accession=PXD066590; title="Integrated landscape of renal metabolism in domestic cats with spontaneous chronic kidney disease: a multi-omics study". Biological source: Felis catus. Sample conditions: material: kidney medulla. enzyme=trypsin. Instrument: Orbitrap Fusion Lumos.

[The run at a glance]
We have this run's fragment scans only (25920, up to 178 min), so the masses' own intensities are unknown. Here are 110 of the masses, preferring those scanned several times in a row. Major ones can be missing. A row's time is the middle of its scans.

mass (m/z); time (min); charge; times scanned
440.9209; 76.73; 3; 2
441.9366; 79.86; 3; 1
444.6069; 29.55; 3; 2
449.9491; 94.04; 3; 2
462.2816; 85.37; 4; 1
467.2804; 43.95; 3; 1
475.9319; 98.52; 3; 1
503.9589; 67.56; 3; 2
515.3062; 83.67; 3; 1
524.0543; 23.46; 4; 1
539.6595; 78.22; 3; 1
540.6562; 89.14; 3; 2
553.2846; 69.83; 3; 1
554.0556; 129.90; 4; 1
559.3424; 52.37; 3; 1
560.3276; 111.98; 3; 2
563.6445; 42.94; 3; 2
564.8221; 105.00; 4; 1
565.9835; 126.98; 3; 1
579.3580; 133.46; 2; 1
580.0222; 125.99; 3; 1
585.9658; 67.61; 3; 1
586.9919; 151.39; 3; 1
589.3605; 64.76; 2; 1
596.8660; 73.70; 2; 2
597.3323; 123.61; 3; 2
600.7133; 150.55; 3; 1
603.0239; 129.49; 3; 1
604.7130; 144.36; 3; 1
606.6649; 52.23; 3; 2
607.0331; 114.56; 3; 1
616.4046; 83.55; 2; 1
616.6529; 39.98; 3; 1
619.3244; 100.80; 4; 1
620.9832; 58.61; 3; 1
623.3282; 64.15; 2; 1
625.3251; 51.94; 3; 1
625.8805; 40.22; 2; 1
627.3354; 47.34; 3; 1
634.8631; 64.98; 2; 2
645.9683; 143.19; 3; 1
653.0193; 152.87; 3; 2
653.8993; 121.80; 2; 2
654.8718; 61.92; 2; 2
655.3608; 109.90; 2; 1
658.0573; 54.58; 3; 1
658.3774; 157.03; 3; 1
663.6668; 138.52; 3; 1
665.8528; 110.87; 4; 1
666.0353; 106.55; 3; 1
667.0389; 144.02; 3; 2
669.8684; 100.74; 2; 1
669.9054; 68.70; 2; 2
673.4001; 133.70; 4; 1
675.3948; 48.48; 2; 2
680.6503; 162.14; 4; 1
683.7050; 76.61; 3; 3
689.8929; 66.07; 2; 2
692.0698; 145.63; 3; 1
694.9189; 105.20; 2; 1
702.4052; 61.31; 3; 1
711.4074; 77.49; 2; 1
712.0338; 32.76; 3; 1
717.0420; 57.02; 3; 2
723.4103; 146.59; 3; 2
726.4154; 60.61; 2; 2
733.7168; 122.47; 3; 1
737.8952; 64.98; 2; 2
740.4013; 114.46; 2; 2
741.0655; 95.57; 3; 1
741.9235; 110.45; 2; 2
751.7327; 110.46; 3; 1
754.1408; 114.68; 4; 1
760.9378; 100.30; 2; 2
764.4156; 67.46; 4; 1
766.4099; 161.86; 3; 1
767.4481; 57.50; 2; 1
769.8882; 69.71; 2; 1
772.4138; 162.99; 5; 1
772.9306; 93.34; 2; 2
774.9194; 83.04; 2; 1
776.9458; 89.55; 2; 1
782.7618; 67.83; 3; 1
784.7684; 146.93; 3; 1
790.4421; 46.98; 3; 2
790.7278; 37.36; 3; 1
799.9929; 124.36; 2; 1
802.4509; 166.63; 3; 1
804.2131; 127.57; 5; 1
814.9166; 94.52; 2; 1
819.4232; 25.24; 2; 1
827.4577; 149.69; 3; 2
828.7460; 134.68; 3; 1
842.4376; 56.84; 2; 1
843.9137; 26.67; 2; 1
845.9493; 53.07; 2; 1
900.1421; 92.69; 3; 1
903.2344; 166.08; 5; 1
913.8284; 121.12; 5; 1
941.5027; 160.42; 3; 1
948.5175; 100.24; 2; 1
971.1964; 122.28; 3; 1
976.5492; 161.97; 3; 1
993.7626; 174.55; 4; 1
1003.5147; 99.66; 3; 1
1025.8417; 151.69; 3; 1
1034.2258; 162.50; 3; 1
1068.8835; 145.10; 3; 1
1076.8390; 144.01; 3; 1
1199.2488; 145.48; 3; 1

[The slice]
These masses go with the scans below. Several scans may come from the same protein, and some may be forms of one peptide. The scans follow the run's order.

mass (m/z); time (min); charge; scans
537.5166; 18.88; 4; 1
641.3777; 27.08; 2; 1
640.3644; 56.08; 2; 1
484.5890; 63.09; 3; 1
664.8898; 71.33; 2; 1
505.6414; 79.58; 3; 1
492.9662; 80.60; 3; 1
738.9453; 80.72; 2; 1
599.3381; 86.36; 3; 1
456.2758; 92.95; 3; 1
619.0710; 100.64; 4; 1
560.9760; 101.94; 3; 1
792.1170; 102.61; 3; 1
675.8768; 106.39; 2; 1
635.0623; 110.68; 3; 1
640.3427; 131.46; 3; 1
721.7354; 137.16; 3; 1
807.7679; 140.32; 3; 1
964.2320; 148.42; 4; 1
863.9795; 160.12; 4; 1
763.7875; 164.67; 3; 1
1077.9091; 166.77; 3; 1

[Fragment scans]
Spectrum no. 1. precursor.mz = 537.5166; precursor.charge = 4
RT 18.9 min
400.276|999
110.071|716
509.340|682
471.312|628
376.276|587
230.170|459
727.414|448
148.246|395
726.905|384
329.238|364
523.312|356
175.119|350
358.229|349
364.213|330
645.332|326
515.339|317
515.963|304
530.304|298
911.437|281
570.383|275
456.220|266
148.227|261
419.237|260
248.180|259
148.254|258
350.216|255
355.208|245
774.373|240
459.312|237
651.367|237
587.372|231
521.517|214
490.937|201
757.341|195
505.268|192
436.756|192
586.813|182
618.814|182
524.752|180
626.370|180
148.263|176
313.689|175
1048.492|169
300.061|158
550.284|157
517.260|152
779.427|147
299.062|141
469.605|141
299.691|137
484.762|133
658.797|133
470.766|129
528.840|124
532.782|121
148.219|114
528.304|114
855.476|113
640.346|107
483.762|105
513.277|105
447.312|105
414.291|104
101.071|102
Matches:
1) [+229.1629]-QLVM[+15.9949]NHMHHEDQQVR: 95%
Source protein: V-type proton ATPase subunit H (ATP6V1H, A0ABI7XEG8)
Fragment matches:
- imm. Q, 101.07
- imm. H, 110.07
- y1, 175.12
- cleaved tag, 230.17
- b1, 358.23
- y7 2+, 456.22
- b2, 471.31
- b6 2+, 484.76
- y4-NH3, 513.28
- precursor-CH4SO 4+, 521.52
- y8 2+, 524.75
- y4, 530.30
- b7 2+, 550.28
- b3, 570.38
- b8 2+, 618.81
- y5, 645.33
- y10 2+, 658.80
- y6-NH3, 757.34
- y6, 774.37
- y7, 911.44
- y8, 1048.49

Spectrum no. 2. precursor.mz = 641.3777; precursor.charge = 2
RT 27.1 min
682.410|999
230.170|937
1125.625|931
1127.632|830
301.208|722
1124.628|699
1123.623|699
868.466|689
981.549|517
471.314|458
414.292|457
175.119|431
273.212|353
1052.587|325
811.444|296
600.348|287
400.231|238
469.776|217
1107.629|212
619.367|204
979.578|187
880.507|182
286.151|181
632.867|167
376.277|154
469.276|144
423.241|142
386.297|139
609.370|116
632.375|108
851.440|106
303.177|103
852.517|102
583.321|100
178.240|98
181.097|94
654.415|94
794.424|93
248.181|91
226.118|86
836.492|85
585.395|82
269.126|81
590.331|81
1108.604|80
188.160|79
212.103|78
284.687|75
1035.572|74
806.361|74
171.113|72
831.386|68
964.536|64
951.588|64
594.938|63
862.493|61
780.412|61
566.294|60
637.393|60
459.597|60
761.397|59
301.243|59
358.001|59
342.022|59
Matches: no confident match

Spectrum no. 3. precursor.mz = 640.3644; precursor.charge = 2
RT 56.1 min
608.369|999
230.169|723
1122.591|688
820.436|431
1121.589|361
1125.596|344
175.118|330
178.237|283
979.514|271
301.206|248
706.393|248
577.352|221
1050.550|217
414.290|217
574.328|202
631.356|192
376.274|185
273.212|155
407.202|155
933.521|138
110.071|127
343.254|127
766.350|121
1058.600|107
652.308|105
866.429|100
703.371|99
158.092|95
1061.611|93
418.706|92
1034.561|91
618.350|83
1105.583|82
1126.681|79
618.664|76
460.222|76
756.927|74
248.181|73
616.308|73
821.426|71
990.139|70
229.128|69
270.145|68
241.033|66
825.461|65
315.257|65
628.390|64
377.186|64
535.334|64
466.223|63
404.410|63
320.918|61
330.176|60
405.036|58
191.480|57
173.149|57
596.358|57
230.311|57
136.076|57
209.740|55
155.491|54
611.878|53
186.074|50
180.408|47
Matches:
1) [+229.1629]-ALYENLTAR: 99%
Source protein: PROP1-like PPR domain-containing protein (LRPPRC, A0ABI7XU63)
Fragment matches:
- imm. Y, 136.08
- y1-NH3, 158.09
- y1, 175.12
- y2-NH3, 229.13
- cleaved tag, 230.17
- a1, 273.21
- b1, 301.21
- y3-NH3, 330.18
- b2, 414.29
- y5, 574.33
- b3, 577.35
- precursor-H2O 2+, 631.36
- y6, 703.37
- b4, 706.39
- b5, 820.44
- y7, 866.43
- b6, 933.52
- y8, 979.51
- b7, 1034.56

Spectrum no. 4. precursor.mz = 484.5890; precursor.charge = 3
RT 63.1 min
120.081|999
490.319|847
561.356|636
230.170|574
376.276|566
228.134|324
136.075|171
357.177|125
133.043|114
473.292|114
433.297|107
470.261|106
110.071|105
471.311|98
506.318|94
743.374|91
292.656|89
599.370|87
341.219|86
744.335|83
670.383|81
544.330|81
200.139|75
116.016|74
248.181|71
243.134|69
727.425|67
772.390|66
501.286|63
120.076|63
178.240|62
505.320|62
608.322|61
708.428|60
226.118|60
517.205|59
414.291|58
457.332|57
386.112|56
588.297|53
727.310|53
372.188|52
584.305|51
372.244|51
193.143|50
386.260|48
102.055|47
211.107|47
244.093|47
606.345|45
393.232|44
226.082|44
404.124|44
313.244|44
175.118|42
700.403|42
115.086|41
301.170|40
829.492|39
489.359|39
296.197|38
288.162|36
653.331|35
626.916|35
Matches:
1) INIENC[+57.0215]FANK[+229.1629]: 99%
Source protein: Pregnancy zone protein-like (PZP, A0ABI7YCX2)
Fragment matches:
- imm. E, 102.06
- imm. F, 120.08
- imm. C(cam), 133.04
- a2, 200.14
- b2-NH3, 211.11
- int(EN-H2O), 226.08
- b2, 228.13
- cleaved tag, 230.17
- int(IE), 243.13
- int(EN), 244.09
- b3, 341.22
- int(NIE), 357.18
- y1, 376.28
- int(ENC[+57.0215]-H2O), 386.11
- int(ENC[+57.0215]), 404.12
- b4, 470.26
- y2-NH3, 473.29
- y2, 490.32
- int(IENC[+57.0215]), 517.21
- y3-NH3, 544.33
- y3, 561.36
- b5, 584.31
- y4, 708.43
- b6-NH3, 727.31
- b6, 744.34

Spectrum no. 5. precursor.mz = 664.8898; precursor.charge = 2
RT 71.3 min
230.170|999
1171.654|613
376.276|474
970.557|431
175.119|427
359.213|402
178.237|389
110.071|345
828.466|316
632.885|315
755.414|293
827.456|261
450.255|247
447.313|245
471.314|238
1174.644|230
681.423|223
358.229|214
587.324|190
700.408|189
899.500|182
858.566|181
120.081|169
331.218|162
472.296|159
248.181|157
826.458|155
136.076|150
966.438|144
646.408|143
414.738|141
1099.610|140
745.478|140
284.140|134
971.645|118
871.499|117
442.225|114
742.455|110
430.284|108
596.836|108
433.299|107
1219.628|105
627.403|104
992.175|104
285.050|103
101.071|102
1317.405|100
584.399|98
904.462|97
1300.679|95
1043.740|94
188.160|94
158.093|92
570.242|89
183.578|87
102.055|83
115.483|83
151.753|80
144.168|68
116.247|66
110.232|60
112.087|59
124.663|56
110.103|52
Matches:
1) [+229.1629]-EVELQAALAR: 99%
Source protein: Myosin heavy chain 14 (MYH14, A0ABI8A7B1)
Fragment matches:
- imm. Q, 101.07
- imm. E, 102.06
- imm. R-NH3, 112.09
- y1-NH3, 158.09
- y1, 175.12
- cleaved tag, 230.17
- a1, 331.22
- b1, 359.21
- b3, 587.32
- b4, 700.41
- y7, 742.46
- b5, 828.47
- y8, 871.50
- b6, 899.50

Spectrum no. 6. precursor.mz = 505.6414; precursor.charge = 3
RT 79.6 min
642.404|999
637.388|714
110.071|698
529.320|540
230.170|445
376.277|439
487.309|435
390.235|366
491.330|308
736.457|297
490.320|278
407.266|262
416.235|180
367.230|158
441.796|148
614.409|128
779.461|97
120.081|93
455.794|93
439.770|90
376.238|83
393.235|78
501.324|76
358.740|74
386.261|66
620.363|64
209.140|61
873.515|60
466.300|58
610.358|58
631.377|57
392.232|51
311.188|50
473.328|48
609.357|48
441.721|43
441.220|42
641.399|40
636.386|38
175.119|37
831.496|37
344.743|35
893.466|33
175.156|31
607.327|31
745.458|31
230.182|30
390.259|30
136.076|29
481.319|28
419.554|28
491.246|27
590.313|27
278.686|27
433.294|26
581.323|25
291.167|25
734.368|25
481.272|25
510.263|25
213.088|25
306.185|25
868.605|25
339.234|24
Matches:
1) [+229.1629]-GELIHVFNK[+229.1629]: 99%
Source protein: 5'-nucleotidase (NT5C3A, A0ABI7WGX9)
Fragment matches:
- imm. H, 110.07
- imm. F, 120.08
- cleaved tag, 230.17
- y1, 376.28
- b5 2+, 390.24
- b2, 416.24
- b6 2+, 439.77
- y2, 490.32
- a3, 501.32
- b3, 529.32
- a4, 614.41
- y3-NH3, 620.36
- y3, 637.39
- b4, 642.40
- y4, 736.46
- b5, 779.46
- y5, 873.52

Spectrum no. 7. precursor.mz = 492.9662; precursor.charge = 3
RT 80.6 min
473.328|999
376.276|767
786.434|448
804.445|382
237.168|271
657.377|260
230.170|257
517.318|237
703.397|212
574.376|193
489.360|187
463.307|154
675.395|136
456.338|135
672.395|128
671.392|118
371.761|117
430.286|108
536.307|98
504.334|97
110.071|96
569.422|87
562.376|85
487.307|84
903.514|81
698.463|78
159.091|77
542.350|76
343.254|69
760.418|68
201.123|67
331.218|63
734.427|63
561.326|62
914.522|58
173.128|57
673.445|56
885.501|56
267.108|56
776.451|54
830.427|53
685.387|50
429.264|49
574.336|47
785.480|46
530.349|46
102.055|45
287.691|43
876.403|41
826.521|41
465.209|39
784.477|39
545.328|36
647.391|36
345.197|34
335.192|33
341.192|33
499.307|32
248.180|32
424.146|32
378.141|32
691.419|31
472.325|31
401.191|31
Matches:
1) [+229.1629]-TVSWTVTPK[+229.1629]: 99%
Source protein: Pregnancy zone protein-like (PZP, A0ABI7YCX2)
Fragment matches:
- imm. W, 159.09
- int(TV-CO), 173.13
- int(TV), 201.12
- cleaved tag, 230.17
- y2 2+, 237.17
- y3 2+, 287.69
- b1, 331.22
- y1, 376.28
- b2, 430.29
- y2, 473.33
- b3-H2O, 499.31
- b3, 517.32
- y3, 574.38
- y4, 673.45
- b4-H2O, 685.39
- b4, 703.40
- a5, 776.45
- b5-H2O, 786.43
- b5, 804.45
- b6-H2O, 885.50
- b6, 903.51

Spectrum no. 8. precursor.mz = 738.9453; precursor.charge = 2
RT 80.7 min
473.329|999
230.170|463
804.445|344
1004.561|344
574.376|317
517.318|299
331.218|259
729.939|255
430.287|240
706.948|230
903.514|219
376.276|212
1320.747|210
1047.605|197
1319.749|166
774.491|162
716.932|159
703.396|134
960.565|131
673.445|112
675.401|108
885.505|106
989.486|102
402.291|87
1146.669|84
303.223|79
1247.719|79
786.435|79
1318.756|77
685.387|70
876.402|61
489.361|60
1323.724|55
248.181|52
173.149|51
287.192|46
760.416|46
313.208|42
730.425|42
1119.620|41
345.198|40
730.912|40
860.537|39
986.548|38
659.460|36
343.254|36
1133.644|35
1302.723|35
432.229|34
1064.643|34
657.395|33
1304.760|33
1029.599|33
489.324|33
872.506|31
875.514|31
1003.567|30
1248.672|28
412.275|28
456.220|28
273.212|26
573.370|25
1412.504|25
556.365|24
The same neutral mass as scan 7, at another charge and at about the same time. The peaks in common include scan 7's b3, b4, b5, b6, y1, y2, y3 and y4.
Matches:
1) [+229.1629]-TVSWTVTPK[+229.1629]: 99%
Source protein: Pregnancy zone protein-like (PZP, A0ABI7YCX2)
Fragment matches:
- cleaved tag, 230.17
- a1, 303.22
- b1, 331.22
- y1, 376.28
- a2, 402.29
- b2-H2O, 412.28
- b2, 430.29
- y2, 473.33
- a3, 489.32
- b3, 517.32
- y3-H2O, 556.37
- y3, 574.38
- y4, 673.45
- a4, 675.40
- b4-H2O, 685.39
- b4, 703.40
- precursor-H2O 2+, 729.94
- precursor-NH3 2+, 730.43
- y5, 774.49
- b5-H2O, 786.44
- b5, 804.45
- a6, 875.51
- b6-H2O, 885.51
- b6, 903.51
- y6, 960.57
- b7-H2O, 986.55
- b7, 1004.56
- y7-H2O, 1029.60
- y7, 1047.61
- y8, 1146.67

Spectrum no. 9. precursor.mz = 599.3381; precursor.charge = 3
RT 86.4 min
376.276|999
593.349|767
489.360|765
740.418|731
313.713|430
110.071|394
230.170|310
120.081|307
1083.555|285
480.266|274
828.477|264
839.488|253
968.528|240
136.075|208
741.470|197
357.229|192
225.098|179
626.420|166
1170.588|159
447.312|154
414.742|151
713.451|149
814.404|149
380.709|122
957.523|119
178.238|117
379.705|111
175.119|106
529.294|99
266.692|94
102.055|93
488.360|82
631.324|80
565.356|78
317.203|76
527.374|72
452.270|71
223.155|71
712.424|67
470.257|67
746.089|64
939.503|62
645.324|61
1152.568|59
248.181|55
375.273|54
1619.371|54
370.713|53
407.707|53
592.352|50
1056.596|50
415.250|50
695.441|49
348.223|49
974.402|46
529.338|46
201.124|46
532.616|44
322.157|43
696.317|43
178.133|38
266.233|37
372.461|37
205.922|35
Matches:
1) [+229.1629]-SYIFVEN[+0.9840]SHIK[+229.1629]: 99%
Source protein: Pregnancy zone protein-like (PZP, A0ABI7YCX2)
Fragment matches:
- imm. E, 102.06
- imm. H, 110.07
- imm. F, 120.08
- imm. Y, 136.08
- int(SH), 225.10
- cleaved tag, 230.17
- y3 2+, 313.71
- b1, 317.20
- y4-H2O 2+, 348.22
- y4 2+, 357.23
- y1, 376.28
- y5 2+, 414.74
- a2, 452.27
- y6-H2O 2+, 470.26
- b2, 480.27
- y2, 489.36
- a3, 565.36
- b3, 593.35
- y3, 626.42
- b9-H2O 2+, 645.32
- y4-H2O, 695.44
- a4, 712.42
- y4, 713.45
- b4, 740.42
- y5, 828.48
- b5, 839.49
- y6-H2O, 939.50
- y6, 957.52
- b6, 968.53
- y7, 1056.60
- b7, 1083.56
- b8-H2O, 1152.57
- b8, 1170.59

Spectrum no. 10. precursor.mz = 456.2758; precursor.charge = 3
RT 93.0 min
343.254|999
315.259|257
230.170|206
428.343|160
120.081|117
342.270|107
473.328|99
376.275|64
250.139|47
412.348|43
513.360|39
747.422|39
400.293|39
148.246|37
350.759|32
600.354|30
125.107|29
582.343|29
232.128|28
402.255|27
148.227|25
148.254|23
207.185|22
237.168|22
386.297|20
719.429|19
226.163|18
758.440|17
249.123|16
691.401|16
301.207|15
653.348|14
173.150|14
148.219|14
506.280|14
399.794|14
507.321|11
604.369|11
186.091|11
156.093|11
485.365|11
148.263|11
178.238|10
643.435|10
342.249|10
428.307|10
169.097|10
Matches:
1) [+229.1629]-ATPTFFPK[+229.1629]: 99%
Source protein: Lysosomal alpha-glucosidase (GAA, A0ABI7Z3L8)
Fragment matches:
- imm. F, 120.08
- cleaved tag, 230.17
- y2 2+, 237.17
- b1, 301.21
- y1, 376.28
- b2, 402.26
- y2, 473.33
- b4-H2O, 582.34
- b4, 600.35
- a5, 719.43
- b5, 747.42

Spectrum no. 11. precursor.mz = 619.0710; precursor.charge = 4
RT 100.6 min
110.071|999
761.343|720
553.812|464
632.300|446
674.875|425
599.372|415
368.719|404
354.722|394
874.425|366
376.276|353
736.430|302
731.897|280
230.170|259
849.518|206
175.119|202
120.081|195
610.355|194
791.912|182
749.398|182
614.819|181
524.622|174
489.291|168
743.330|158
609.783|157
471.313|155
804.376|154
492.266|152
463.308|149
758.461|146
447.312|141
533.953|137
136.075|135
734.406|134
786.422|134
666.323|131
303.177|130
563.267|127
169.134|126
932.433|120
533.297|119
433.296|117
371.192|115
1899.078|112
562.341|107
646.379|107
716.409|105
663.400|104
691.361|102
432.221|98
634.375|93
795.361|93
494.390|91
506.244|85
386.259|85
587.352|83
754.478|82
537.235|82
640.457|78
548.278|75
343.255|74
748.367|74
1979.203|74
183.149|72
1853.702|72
Matches:
1) [+229.1629]-LQQHIQELENHLEAEEGAR: 99%
Source protein: Myosin heavy chain 14 (MYH14, A0ABI8A7B1)
Fragment matches:
- imm. H, 110.07
- y1, 175.12
- cleaved tag, 230.17
- y3, 303.18
- b1, 343.26
- b4 2+, 368.72
- int(IQE), 371.19
- y4, 432.22
- b2, 471.31
- b6 2+, 489.29
- y9 2+, 506.24
- b11 3+, 533.95
- b7 2+, 553.81
- y10 2+, 563.27
- b3, 599.37
- b8 2+, 610.36
- precursor-NH3 4+, 614.82
- y6, 632.30
- b9 2+, 674.88
- b10 2+, 731.90
- b4, 736.43
- y7-H2O, 743.33
- y7, 761.34
- b11-NH3 2+, 791.91
- y14-NH3 2+, 804.38
- b5, 849.52
- y8, 874.43

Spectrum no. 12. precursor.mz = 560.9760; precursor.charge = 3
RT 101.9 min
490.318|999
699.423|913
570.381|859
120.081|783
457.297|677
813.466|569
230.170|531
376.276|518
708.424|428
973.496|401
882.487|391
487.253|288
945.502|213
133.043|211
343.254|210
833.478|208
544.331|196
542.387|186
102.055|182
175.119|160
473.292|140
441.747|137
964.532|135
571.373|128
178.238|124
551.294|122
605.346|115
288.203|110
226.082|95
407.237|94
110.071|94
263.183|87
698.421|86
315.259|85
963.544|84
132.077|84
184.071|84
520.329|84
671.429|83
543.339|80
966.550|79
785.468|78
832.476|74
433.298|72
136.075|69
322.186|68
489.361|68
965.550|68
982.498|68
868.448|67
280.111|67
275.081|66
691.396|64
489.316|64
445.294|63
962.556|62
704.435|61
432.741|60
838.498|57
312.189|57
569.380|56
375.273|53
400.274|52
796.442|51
Compared with scan 4, this peptide measures about 229.16 Da heavier. The peaks in common include that scan's y1, y2 and y4. Moved by the same mass: that scan's b2 to 457.30, b3 to 570.38, b4 to 699.42, b5 to 813.47, b6 to 973.50.
Matches:
1) [+229.1629]-INIENC[+57.0215]FANK[+229.1629]: 99%
Source protein: Pregnancy zone protein-like (PZP, A0ABI7YCX2)
Fragment matches:
- imm. E, 102.06
- imm. F, 120.08
- imm. C(cam), 133.04
- cleaved tag, 230.17
- int(NC[+57.0215]), 275.08
- a1, 315.26
- b1, 343.25
- y1, 376.28
- b2, 457.30
- y2-NH3, 473.29
- y2, 490.32
- a3, 542.39
- y3-NH3, 544.33
- b3, 570.38
- a4, 671.43
- y4-NH3, 691.40
- b4, 699.42
- y4, 708.42
- a5, 785.47
- b5-NH3, 796.44
- b5, 813.47
- y5, 868.45
- a6, 945.50
- b6, 973.50
- y6, 982.50

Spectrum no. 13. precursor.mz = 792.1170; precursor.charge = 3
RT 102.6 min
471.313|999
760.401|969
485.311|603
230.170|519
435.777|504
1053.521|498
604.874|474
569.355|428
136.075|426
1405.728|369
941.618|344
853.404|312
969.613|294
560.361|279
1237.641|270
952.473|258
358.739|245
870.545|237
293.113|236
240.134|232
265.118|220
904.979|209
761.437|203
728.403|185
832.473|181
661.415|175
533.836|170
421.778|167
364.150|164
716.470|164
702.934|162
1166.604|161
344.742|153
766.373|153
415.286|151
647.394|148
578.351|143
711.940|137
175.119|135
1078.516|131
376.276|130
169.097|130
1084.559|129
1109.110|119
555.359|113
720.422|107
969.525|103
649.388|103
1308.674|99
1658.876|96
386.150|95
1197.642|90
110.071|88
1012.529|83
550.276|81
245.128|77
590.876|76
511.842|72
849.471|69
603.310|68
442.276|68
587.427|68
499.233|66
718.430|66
Matches:
1) [+229.1629]-K[+229.1629]EPGVPAAITVSYGELER: 99%
Source protein: Myosin heavy chain 14 (MYH14, A0ABI8A7B1)
Fragment matches:
- imm. Y, 136.08
- int(PA), 169.10
- y1, 175.12
- cleaved tag, 230.17
- int(PAA), 240.13
- b2 2+, 358.74
- b4 2+, 435.78
- b5 2+, 485.31
- b6 2+, 533.84
- b7 2+, 569.36
- b1, 587.43
- y5, 603.31
- b8 2+, 604.87
- b9 2+, 661.42
- b10-H2O 2+, 702.93
- b10 2+, 711.94
- b2, 716.47
- y6, 766.37
- y7, 853.40
- b4, 870.55
- a5, 941.62
- y8, 952.47
- b5, 969.61
- y9, 1053.52
- y10, 1166.60
- y11, 1237.64
- y12, 1308.67
- y13, 1405.73
- y16, 1658.88

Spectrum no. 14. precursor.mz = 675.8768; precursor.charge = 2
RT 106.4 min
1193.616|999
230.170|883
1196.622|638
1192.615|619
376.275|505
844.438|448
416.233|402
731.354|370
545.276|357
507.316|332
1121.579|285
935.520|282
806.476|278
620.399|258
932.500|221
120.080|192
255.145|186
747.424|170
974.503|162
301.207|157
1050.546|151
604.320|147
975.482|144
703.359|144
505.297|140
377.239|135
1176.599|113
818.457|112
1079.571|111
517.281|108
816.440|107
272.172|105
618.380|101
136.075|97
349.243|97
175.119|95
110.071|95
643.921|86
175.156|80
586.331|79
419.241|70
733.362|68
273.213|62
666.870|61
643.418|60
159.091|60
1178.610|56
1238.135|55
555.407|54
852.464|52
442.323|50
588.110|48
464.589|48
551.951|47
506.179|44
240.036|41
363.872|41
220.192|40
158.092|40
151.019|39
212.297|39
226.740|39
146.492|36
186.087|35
Matches:
1) [+229.1629]-ADEWLMK[+229.1629]: 85%
Source protein: Myosin-9 (MYH9, A0ABI7YXZ1)
Fragment matches:
- imm. W, 159.09
- cleaved tag, 230.17
- a1, 273.21
- b1, 301.21
- y1, 376.28
- b2, 416.23
- y2, 507.32
- a3, 517.28
- b3, 545.28
- y3, 620.40
- precursor-H2O 2+, 666.87
- a4, 703.36
- b4, 731.35
- y4, 806.48
- a5, 816.44
- b5, 844.44
- y5, 935.52
- b6, 975.48
- y6, 1050.55

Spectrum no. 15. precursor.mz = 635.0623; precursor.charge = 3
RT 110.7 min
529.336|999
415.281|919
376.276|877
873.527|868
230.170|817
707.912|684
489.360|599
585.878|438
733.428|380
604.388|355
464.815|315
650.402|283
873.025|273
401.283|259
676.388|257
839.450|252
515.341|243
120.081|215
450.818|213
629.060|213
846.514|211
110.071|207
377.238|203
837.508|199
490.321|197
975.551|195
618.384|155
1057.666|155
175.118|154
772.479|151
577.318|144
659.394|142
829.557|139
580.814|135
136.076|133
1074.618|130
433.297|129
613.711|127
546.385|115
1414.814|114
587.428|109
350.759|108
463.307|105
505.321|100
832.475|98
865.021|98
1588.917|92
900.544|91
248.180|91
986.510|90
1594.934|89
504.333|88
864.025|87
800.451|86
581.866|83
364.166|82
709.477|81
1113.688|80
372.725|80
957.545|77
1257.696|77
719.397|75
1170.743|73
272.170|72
Matches:
1) [+229.1629]-K[+229.1629]LEVELEDLK[+229.1629]: 99%
Source protein: Myosin heavy chain 14 (MYH14, A0ABI8A7B1)
Fragment matches:
- cleaved tag, 230.17
- b2 2+, 350.76
- y1, 376.28
- b3 2+, 415.28
- b4 2+, 464.82
- y2, 489.36
- b5 2+, 529.34
- b6 2+, 585.88
- b1, 587.43
- y3, 604.39
- precursor-H2O 3+, 629.06
- b7 2+, 650.40
- b8 2+, 707.91
- y4, 733.43
- b3, 829.56
- y5, 846.51
- y6-H2O, 957.55
- y6, 975.55
- b5, 1057.67
- y7, 1074.62
- b6, 1170.74
- b8, 1414.81

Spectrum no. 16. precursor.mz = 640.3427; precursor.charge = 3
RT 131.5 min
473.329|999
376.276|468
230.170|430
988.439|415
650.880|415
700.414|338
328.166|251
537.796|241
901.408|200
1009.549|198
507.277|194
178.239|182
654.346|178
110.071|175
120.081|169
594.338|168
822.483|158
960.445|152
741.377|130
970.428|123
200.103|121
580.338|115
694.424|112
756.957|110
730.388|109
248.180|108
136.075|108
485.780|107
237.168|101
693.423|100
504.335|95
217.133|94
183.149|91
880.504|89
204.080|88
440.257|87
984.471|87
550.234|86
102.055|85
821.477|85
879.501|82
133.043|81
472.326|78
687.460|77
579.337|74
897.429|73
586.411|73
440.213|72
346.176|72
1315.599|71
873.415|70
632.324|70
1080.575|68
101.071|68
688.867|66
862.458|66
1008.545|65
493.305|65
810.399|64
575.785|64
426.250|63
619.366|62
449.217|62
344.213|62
Matches:
1) [+229.1629]-NYFSC[+57.0215]SPFTIPK[+229.1629]: 99%
Source protein: Pregnancy zone protein-like (PZP, A0ABI7YCX2)
Fragment matches:
- imm. F, 120.08
- imm. C(cam), 133.04
- imm. Y, 136.08
- cleaved tag, 230.17
- y2 2+, 237.17
- int(PFT-H2O), 328.17
- b1, 344.21
- int(PFT), 346.18
- y1, 376.28
- y2, 473.33
- b2, 507.28
- y3, 586.41
- b3, 654.35
- y4, 687.46
- b4, 741.38
- a5, 873.42
- b5, 901.41
- a6, 960.45
- b6-H2O, 970.43
- b6, 988.44
- b9-H2O, 1315.60

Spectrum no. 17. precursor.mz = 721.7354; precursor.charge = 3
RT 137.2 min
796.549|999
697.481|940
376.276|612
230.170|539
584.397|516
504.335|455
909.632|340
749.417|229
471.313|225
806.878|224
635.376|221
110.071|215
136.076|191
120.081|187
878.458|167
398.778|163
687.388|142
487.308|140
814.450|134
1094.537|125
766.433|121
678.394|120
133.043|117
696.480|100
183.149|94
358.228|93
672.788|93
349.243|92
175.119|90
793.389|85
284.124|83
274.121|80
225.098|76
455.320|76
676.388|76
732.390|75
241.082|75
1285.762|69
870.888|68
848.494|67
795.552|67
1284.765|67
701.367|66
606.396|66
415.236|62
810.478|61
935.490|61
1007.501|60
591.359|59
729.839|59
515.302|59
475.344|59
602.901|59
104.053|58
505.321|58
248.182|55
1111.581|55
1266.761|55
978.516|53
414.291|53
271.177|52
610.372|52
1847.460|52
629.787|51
Matches:
1) [+229.1629]-QLILVLC[+57.0215]SEENMQK[+229.1629]: 99%
Source protein: PROP1-like PPR domain-containing protein (LRPPRC, A0ABI7XU63)
Fragment matches:
- imm. M, 104.05
- imm. C(cam), 133.04
- cleaved tag, 230.17
- int(LC[+57.0215]), 274.12
- b1, 358.23
- y1, 376.28
- b2, 471.31
- y2-NH3, 487.31
- y2, 504.34
- b3, 584.40
- y3, 635.38
- b4, 697.48
- y4-NH3, 732.39
- y4, 749.42
- b5, 796.55
- y5, 878.46
- b6, 909.63
- y6, 1007.50
- y7, 1094.54

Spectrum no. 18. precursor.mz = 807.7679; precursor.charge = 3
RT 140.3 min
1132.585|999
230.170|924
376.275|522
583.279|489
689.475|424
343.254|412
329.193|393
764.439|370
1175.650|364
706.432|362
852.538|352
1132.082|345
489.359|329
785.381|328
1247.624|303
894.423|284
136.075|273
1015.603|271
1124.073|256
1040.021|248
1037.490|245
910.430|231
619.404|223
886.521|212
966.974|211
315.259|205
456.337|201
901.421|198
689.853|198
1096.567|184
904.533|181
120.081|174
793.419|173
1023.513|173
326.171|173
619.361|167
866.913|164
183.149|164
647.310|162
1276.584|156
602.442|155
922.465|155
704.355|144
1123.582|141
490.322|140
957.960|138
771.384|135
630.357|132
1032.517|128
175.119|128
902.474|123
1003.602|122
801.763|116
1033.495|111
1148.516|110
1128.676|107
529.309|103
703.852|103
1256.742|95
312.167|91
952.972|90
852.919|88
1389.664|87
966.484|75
Matches:
1) [+229.1629]-LFEC[+57.0215]DRDQLYYSLLK[+229.1629]: 99%
Source protein: PROP1-like PPR domain-containing protein (LRPPRC, A0ABI7XU63)
Fragment matches:
- imm. F, 120.08
- imm. Y, 136.08
- cleaved tag, 230.17
- a1, 315.26
- b1, 343.25
- y1, 376.28
- y2, 489.36
- b2, 490.32
- b7 2+, 583.28
- y3, 602.44
- b3, 619.36
- b8 2+, 647.31
- y4, 689.48
- b9 2+, 703.85
- b9 2+ 13C, 704.36
- y10 2+, 764.44
- b10 2+, 785.38
- precursor-H2O 3+, 801.76
- y5, 852.54
- b11 2+, 866.91
- b5, 894.42
- b12-H2O 2+, 901.42
- b12 2+, 910.43
- b13-H2O 2+, 957.96
- y13 2+, 966.48
- b13 2+, 966.97
- y6, 1015.60
- b14 2+, 1023.51
- b6-H2O, 1032.52
- b6-NH3, 1033.50
- y14 2+, 1040.02
- y7, 1128.68
- b7-NH3, 1148.52
- y8, 1256.74
- b8-NH3, 1276.58
- b9-NH3, 1389.66
Likely interfering peptide: [+229.1629]-IIYSPTVGDPIDEYTTVPGR [z=3] - y1 175.12, y3 329.19, b2 456.34, y5 529.31, b3 619.40, y6 630.36, b4 706.43, y7 793.42, b6 904.53, y8 922.47, b7 1003.60, y9 1037.49, b9 1175.65, y11 1247.62

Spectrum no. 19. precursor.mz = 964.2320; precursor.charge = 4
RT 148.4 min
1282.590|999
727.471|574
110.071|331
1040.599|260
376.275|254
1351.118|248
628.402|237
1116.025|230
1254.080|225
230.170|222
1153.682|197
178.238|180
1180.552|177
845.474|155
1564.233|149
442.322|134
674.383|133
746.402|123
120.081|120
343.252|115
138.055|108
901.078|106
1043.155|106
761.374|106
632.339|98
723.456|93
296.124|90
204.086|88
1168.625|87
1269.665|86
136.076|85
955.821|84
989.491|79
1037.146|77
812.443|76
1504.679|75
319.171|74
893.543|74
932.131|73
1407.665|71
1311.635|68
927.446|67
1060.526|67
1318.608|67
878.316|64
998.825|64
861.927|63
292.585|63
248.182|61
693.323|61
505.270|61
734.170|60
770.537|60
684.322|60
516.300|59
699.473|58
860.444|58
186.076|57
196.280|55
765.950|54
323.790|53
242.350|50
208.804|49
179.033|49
Matches:
1) [+229.1629]-LVWVPSELHGFEAAALRDEGEEEAEVELAESGR: 99%
Source protein: Myosin heavy chain 14 (MYH14, A0ABI8A7B1)
Fragment matches:
- imm. H, 110.07
- imm. F, 120.08
- cleaved tag, 230.17
- y3, 319.17
- b1, 343.25
- b2, 442.32
- b3, 628.40
- y6, 632.34
- b10 2+, 674.38
- a4, 699.47
- b4, 727.47
- y7, 761.37
- b12 2+, 812.44
- y8, 860.44
- b6-H2O, 893.54
- y25 3+, 901.08
- b23 3+, 932.13
- b24 3+, 955.82
- y9, 989.49
- b25 3+, 998.83
- b7, 1040.60
- y29 3+, 1043.16
- y10, 1060.53
- y21 2+, 1116.03
- b8, 1153.68
- y22 2+, 1180.55
- y23 2+, 1254.08
- y24 2+, 1282.59
- y12, 1318.61
- y25 2+, 1351.12
- y26 2+, 1407.67
- y14, 1504.68
- y29 2+, 1564.23

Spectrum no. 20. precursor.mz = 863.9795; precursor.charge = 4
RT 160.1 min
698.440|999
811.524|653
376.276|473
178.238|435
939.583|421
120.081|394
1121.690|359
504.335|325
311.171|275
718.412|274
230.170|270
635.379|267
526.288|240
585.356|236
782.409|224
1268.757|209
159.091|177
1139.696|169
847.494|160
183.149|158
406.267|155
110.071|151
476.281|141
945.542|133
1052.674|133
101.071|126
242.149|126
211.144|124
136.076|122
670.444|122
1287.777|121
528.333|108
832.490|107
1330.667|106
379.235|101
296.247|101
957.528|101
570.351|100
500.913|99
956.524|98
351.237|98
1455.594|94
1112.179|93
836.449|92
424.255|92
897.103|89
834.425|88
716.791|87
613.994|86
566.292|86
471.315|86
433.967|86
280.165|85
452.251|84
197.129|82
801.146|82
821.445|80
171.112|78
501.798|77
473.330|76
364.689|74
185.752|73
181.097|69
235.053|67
Matches:
1) [+229.1629]-LQGGLIQLSFPLSVEPTLGTYNIM[+15.9949]MQK[+229.1629]: 95%
Source protein: Pregnancy zone protein-like (PZP, A0ABI7YCX2)
Fragment matches:
- imm. Q, 101.07
- imm. F, 120.08
- imm. Y, 136.08
- int(GL), 171.11
- int(PL-CO), 183.15
- int(PL), 211.14
- cleaved tag, 230.17
- int(IQ), 242.15
- y1, 376.28
- b2, 471.32
- y2, 504.34
- int(PLSVE), 526.29
- b3, 528.33
- b4, 585.36
- y3, 635.38
- a5, 670.44
- b5, 698.44
- y4-CH4SO, 718.41
- y4, 782.41
- b6, 811.52
- b7, 939.58
- y6-CH4SO, 945.54
- b8, 1052.67
- b9-H2O, 1121.69
- b9, 1139.70
- b10-H2O, 1268.76
- y9, 1330.67

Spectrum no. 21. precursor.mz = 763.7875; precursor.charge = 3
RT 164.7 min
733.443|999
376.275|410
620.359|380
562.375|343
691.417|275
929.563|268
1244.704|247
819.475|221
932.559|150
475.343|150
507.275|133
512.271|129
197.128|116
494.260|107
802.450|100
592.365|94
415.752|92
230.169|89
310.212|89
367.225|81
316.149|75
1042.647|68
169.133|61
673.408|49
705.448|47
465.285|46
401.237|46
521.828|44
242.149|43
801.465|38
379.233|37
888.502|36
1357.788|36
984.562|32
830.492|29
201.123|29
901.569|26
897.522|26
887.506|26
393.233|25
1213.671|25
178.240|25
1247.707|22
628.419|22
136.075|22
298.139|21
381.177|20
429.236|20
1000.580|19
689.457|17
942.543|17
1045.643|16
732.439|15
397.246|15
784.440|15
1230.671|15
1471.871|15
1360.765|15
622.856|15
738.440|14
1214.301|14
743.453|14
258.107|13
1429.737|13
Matches:
1) [+229.1629]-YNIIPVLSDILQESVK[+229.1629]: 99%
Source protein: V-type proton ATPase subunit H (ATP6V1H, A0ABI7XEG8)
Fragment matches:
- imm. Y, 136.08
- int(PV-CO), 169.13
- int(PV), 197.13
- int(LS), 201.12
- cleaved tag, 230.17
- int(LQ), 242.15
- int(QE), 258.11
- int(LSD-H2O), 298.14
- int(IPV), 310.21
- int(LSD), 316.15
- y1, 376.28
- b1, 393.23
- int(PVLS), 397.25
- y5-H2O 2+, 401.24
- int(LSDI), 429.24
- y2, 475.34
- b2, 507.28
- int(PVLSD), 512.27
- y3, 562.38
- a3, 592.37
- b3, 620.36
- y4-H2O, 673.41
- y4, 691.42
- a4, 705.45
- b4, 733.44
- y5-H2O, 801.47
- y5-NH3, 802.45
- y5, 819.48
- b5, 830.49
- a6, 901.57
- b6, 929.56
- y6, 932.56
- b7, 1042.65
- y7, 1045.64
- y9-NH3, 1230.67
- b9, 1244.70
- y9, 1247.71
- b10, 1357.79

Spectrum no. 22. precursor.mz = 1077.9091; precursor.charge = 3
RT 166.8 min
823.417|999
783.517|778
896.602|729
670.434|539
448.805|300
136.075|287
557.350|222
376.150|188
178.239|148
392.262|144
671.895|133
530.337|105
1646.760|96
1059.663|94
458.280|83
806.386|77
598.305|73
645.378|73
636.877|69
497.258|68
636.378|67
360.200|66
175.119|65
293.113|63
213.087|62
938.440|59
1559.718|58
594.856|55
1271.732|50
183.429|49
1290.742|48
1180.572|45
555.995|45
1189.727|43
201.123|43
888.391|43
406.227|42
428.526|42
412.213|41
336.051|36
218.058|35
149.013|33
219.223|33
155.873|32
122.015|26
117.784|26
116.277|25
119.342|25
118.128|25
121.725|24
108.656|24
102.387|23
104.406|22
Matches:
1) [+229.1629]-DLVILLYETALLSSGFSLEDPQTHANR: 99%
Source protein: Heat shock protein 90 alpha family class A member 1 (HSP90AA1, A0ABI7XXT9)
Fragment matches:
- imm. Y, 136.08
- y1, 175.12
- int(LS), 201.12
- int(DP), 213.09
- int(YE), 293.11
- y3, 360.20
- y7 2+, 412.21
- b2, 458.28
- y4, 497.26
- b3, 557.35
- y5, 598.31
- b4, 670.43
- b5, 783.52
- y7-NH3, 806.39
- y7, 823.42
- b6, 896.60
- y8, 938.44
- b7, 1059.66
- y10, 1180.57

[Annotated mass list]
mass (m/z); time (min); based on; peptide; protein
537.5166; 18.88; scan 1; [+229.1629]-QLVM[+15.9949]NHMHHEDQQVR; ATP6V1H
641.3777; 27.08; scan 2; unlabelled; -
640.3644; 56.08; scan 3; [+229.1629]-ALYENLTAR; LRPPRC
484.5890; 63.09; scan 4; INIENC[+57.0215]FANK[+229.1629]; PZP
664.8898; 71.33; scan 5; [+229.1629]-EVELQAALAR; MYH14
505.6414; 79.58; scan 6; [+229.1629]-GELIHVFNK[+229.1629]; NT5C3A
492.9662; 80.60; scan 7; [+229.1629]-TVSWTVTPK[+229.1629]; PZP
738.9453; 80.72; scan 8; [+229.1629]-TVSWTVTPK[+229.1629]; PZP
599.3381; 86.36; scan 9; [+229.1629]-SYIFVEN[+0.9840]SHIK[+229.1629]; PZP
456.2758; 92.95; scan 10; [+229.1629]-ATPTFFPK[+229.1629]; GAA
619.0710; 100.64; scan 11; [+229.1629]-LQQHIQELENHLEAEEGAR; MYH14
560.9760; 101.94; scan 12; [+229.1629]-INIENC[+57.0215]FANK[+229.1629]; PZP
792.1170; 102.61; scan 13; [+229.1629]-K[+229.1629]EPGVPAAITVSYGELER; MYH14
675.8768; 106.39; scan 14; [+229.1629]-ADEWLMK[+229.1629]; MYH9
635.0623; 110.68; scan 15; [+229.1629]-K[+229.1629]LEVELEDLK[+229.1629]; MYH14
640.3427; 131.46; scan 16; [+229.1629]-NYFSC[+57.0215]SPFTIPK[+229.1629]; PZP
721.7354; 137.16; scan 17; [+229.1629]-QLILVLC[+57.0215]SEENMQK[+229.1629]; LRPPRC
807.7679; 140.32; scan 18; [+229.1629]-LFEC[+57.0215]DRDQLYYSLLK[+229.1629]; LRPPRC
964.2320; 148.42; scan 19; [+229.1629]-LVWVPSELHGFEAAALRDEGEEEAEVELAESGR; MYH14
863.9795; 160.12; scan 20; [+229.1629]-LQGGLIQLSFPLSVEPTLGTYNIM[+15.9949]MQK[+229.1629]; PZP
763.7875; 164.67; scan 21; [+229.1629]-YNIIPVLSDILQESVK[+229.1629]; ATP6V1H
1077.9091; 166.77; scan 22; [+229.1629]-DLVILLYETALLSSGFSLEDPQTHANR; HSP90AA1

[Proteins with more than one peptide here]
- Scans 1 and 21: 2 peptides of V-type proton ATPase subunit H (ATP6V1H, A0ABI7XEG8). These scans cover residues 263-278 and 435-449 of its 483 residues.
- Scans 3, 17 and 18: 3 peptides of PROP1-like PPR domain-containing protein (LRPPRC, A0ABI7XU63). These scans cover residues 694-707, 959-973 and 1349-1357 of its 1404 residues.
- Scans 4, 7, 8, 9, 12, 16 and 20: 5 peptides of Pregnancy zone protein-like (PZP, A0ABI7YCX2). These scans cover residues 81-92, 180-206, 556-565, 862-870 and 1061-1071 of its 1485 residues.
- Scans 5, 11, 13, 15 and 19: 5 peptides of Myosin heavy chain 14 (MYH14, A0ABI8A7B1). These scans cover residues 56-88, 227-244, 916-934, 1057-1066 and 1589-1598 of its 1949 residues.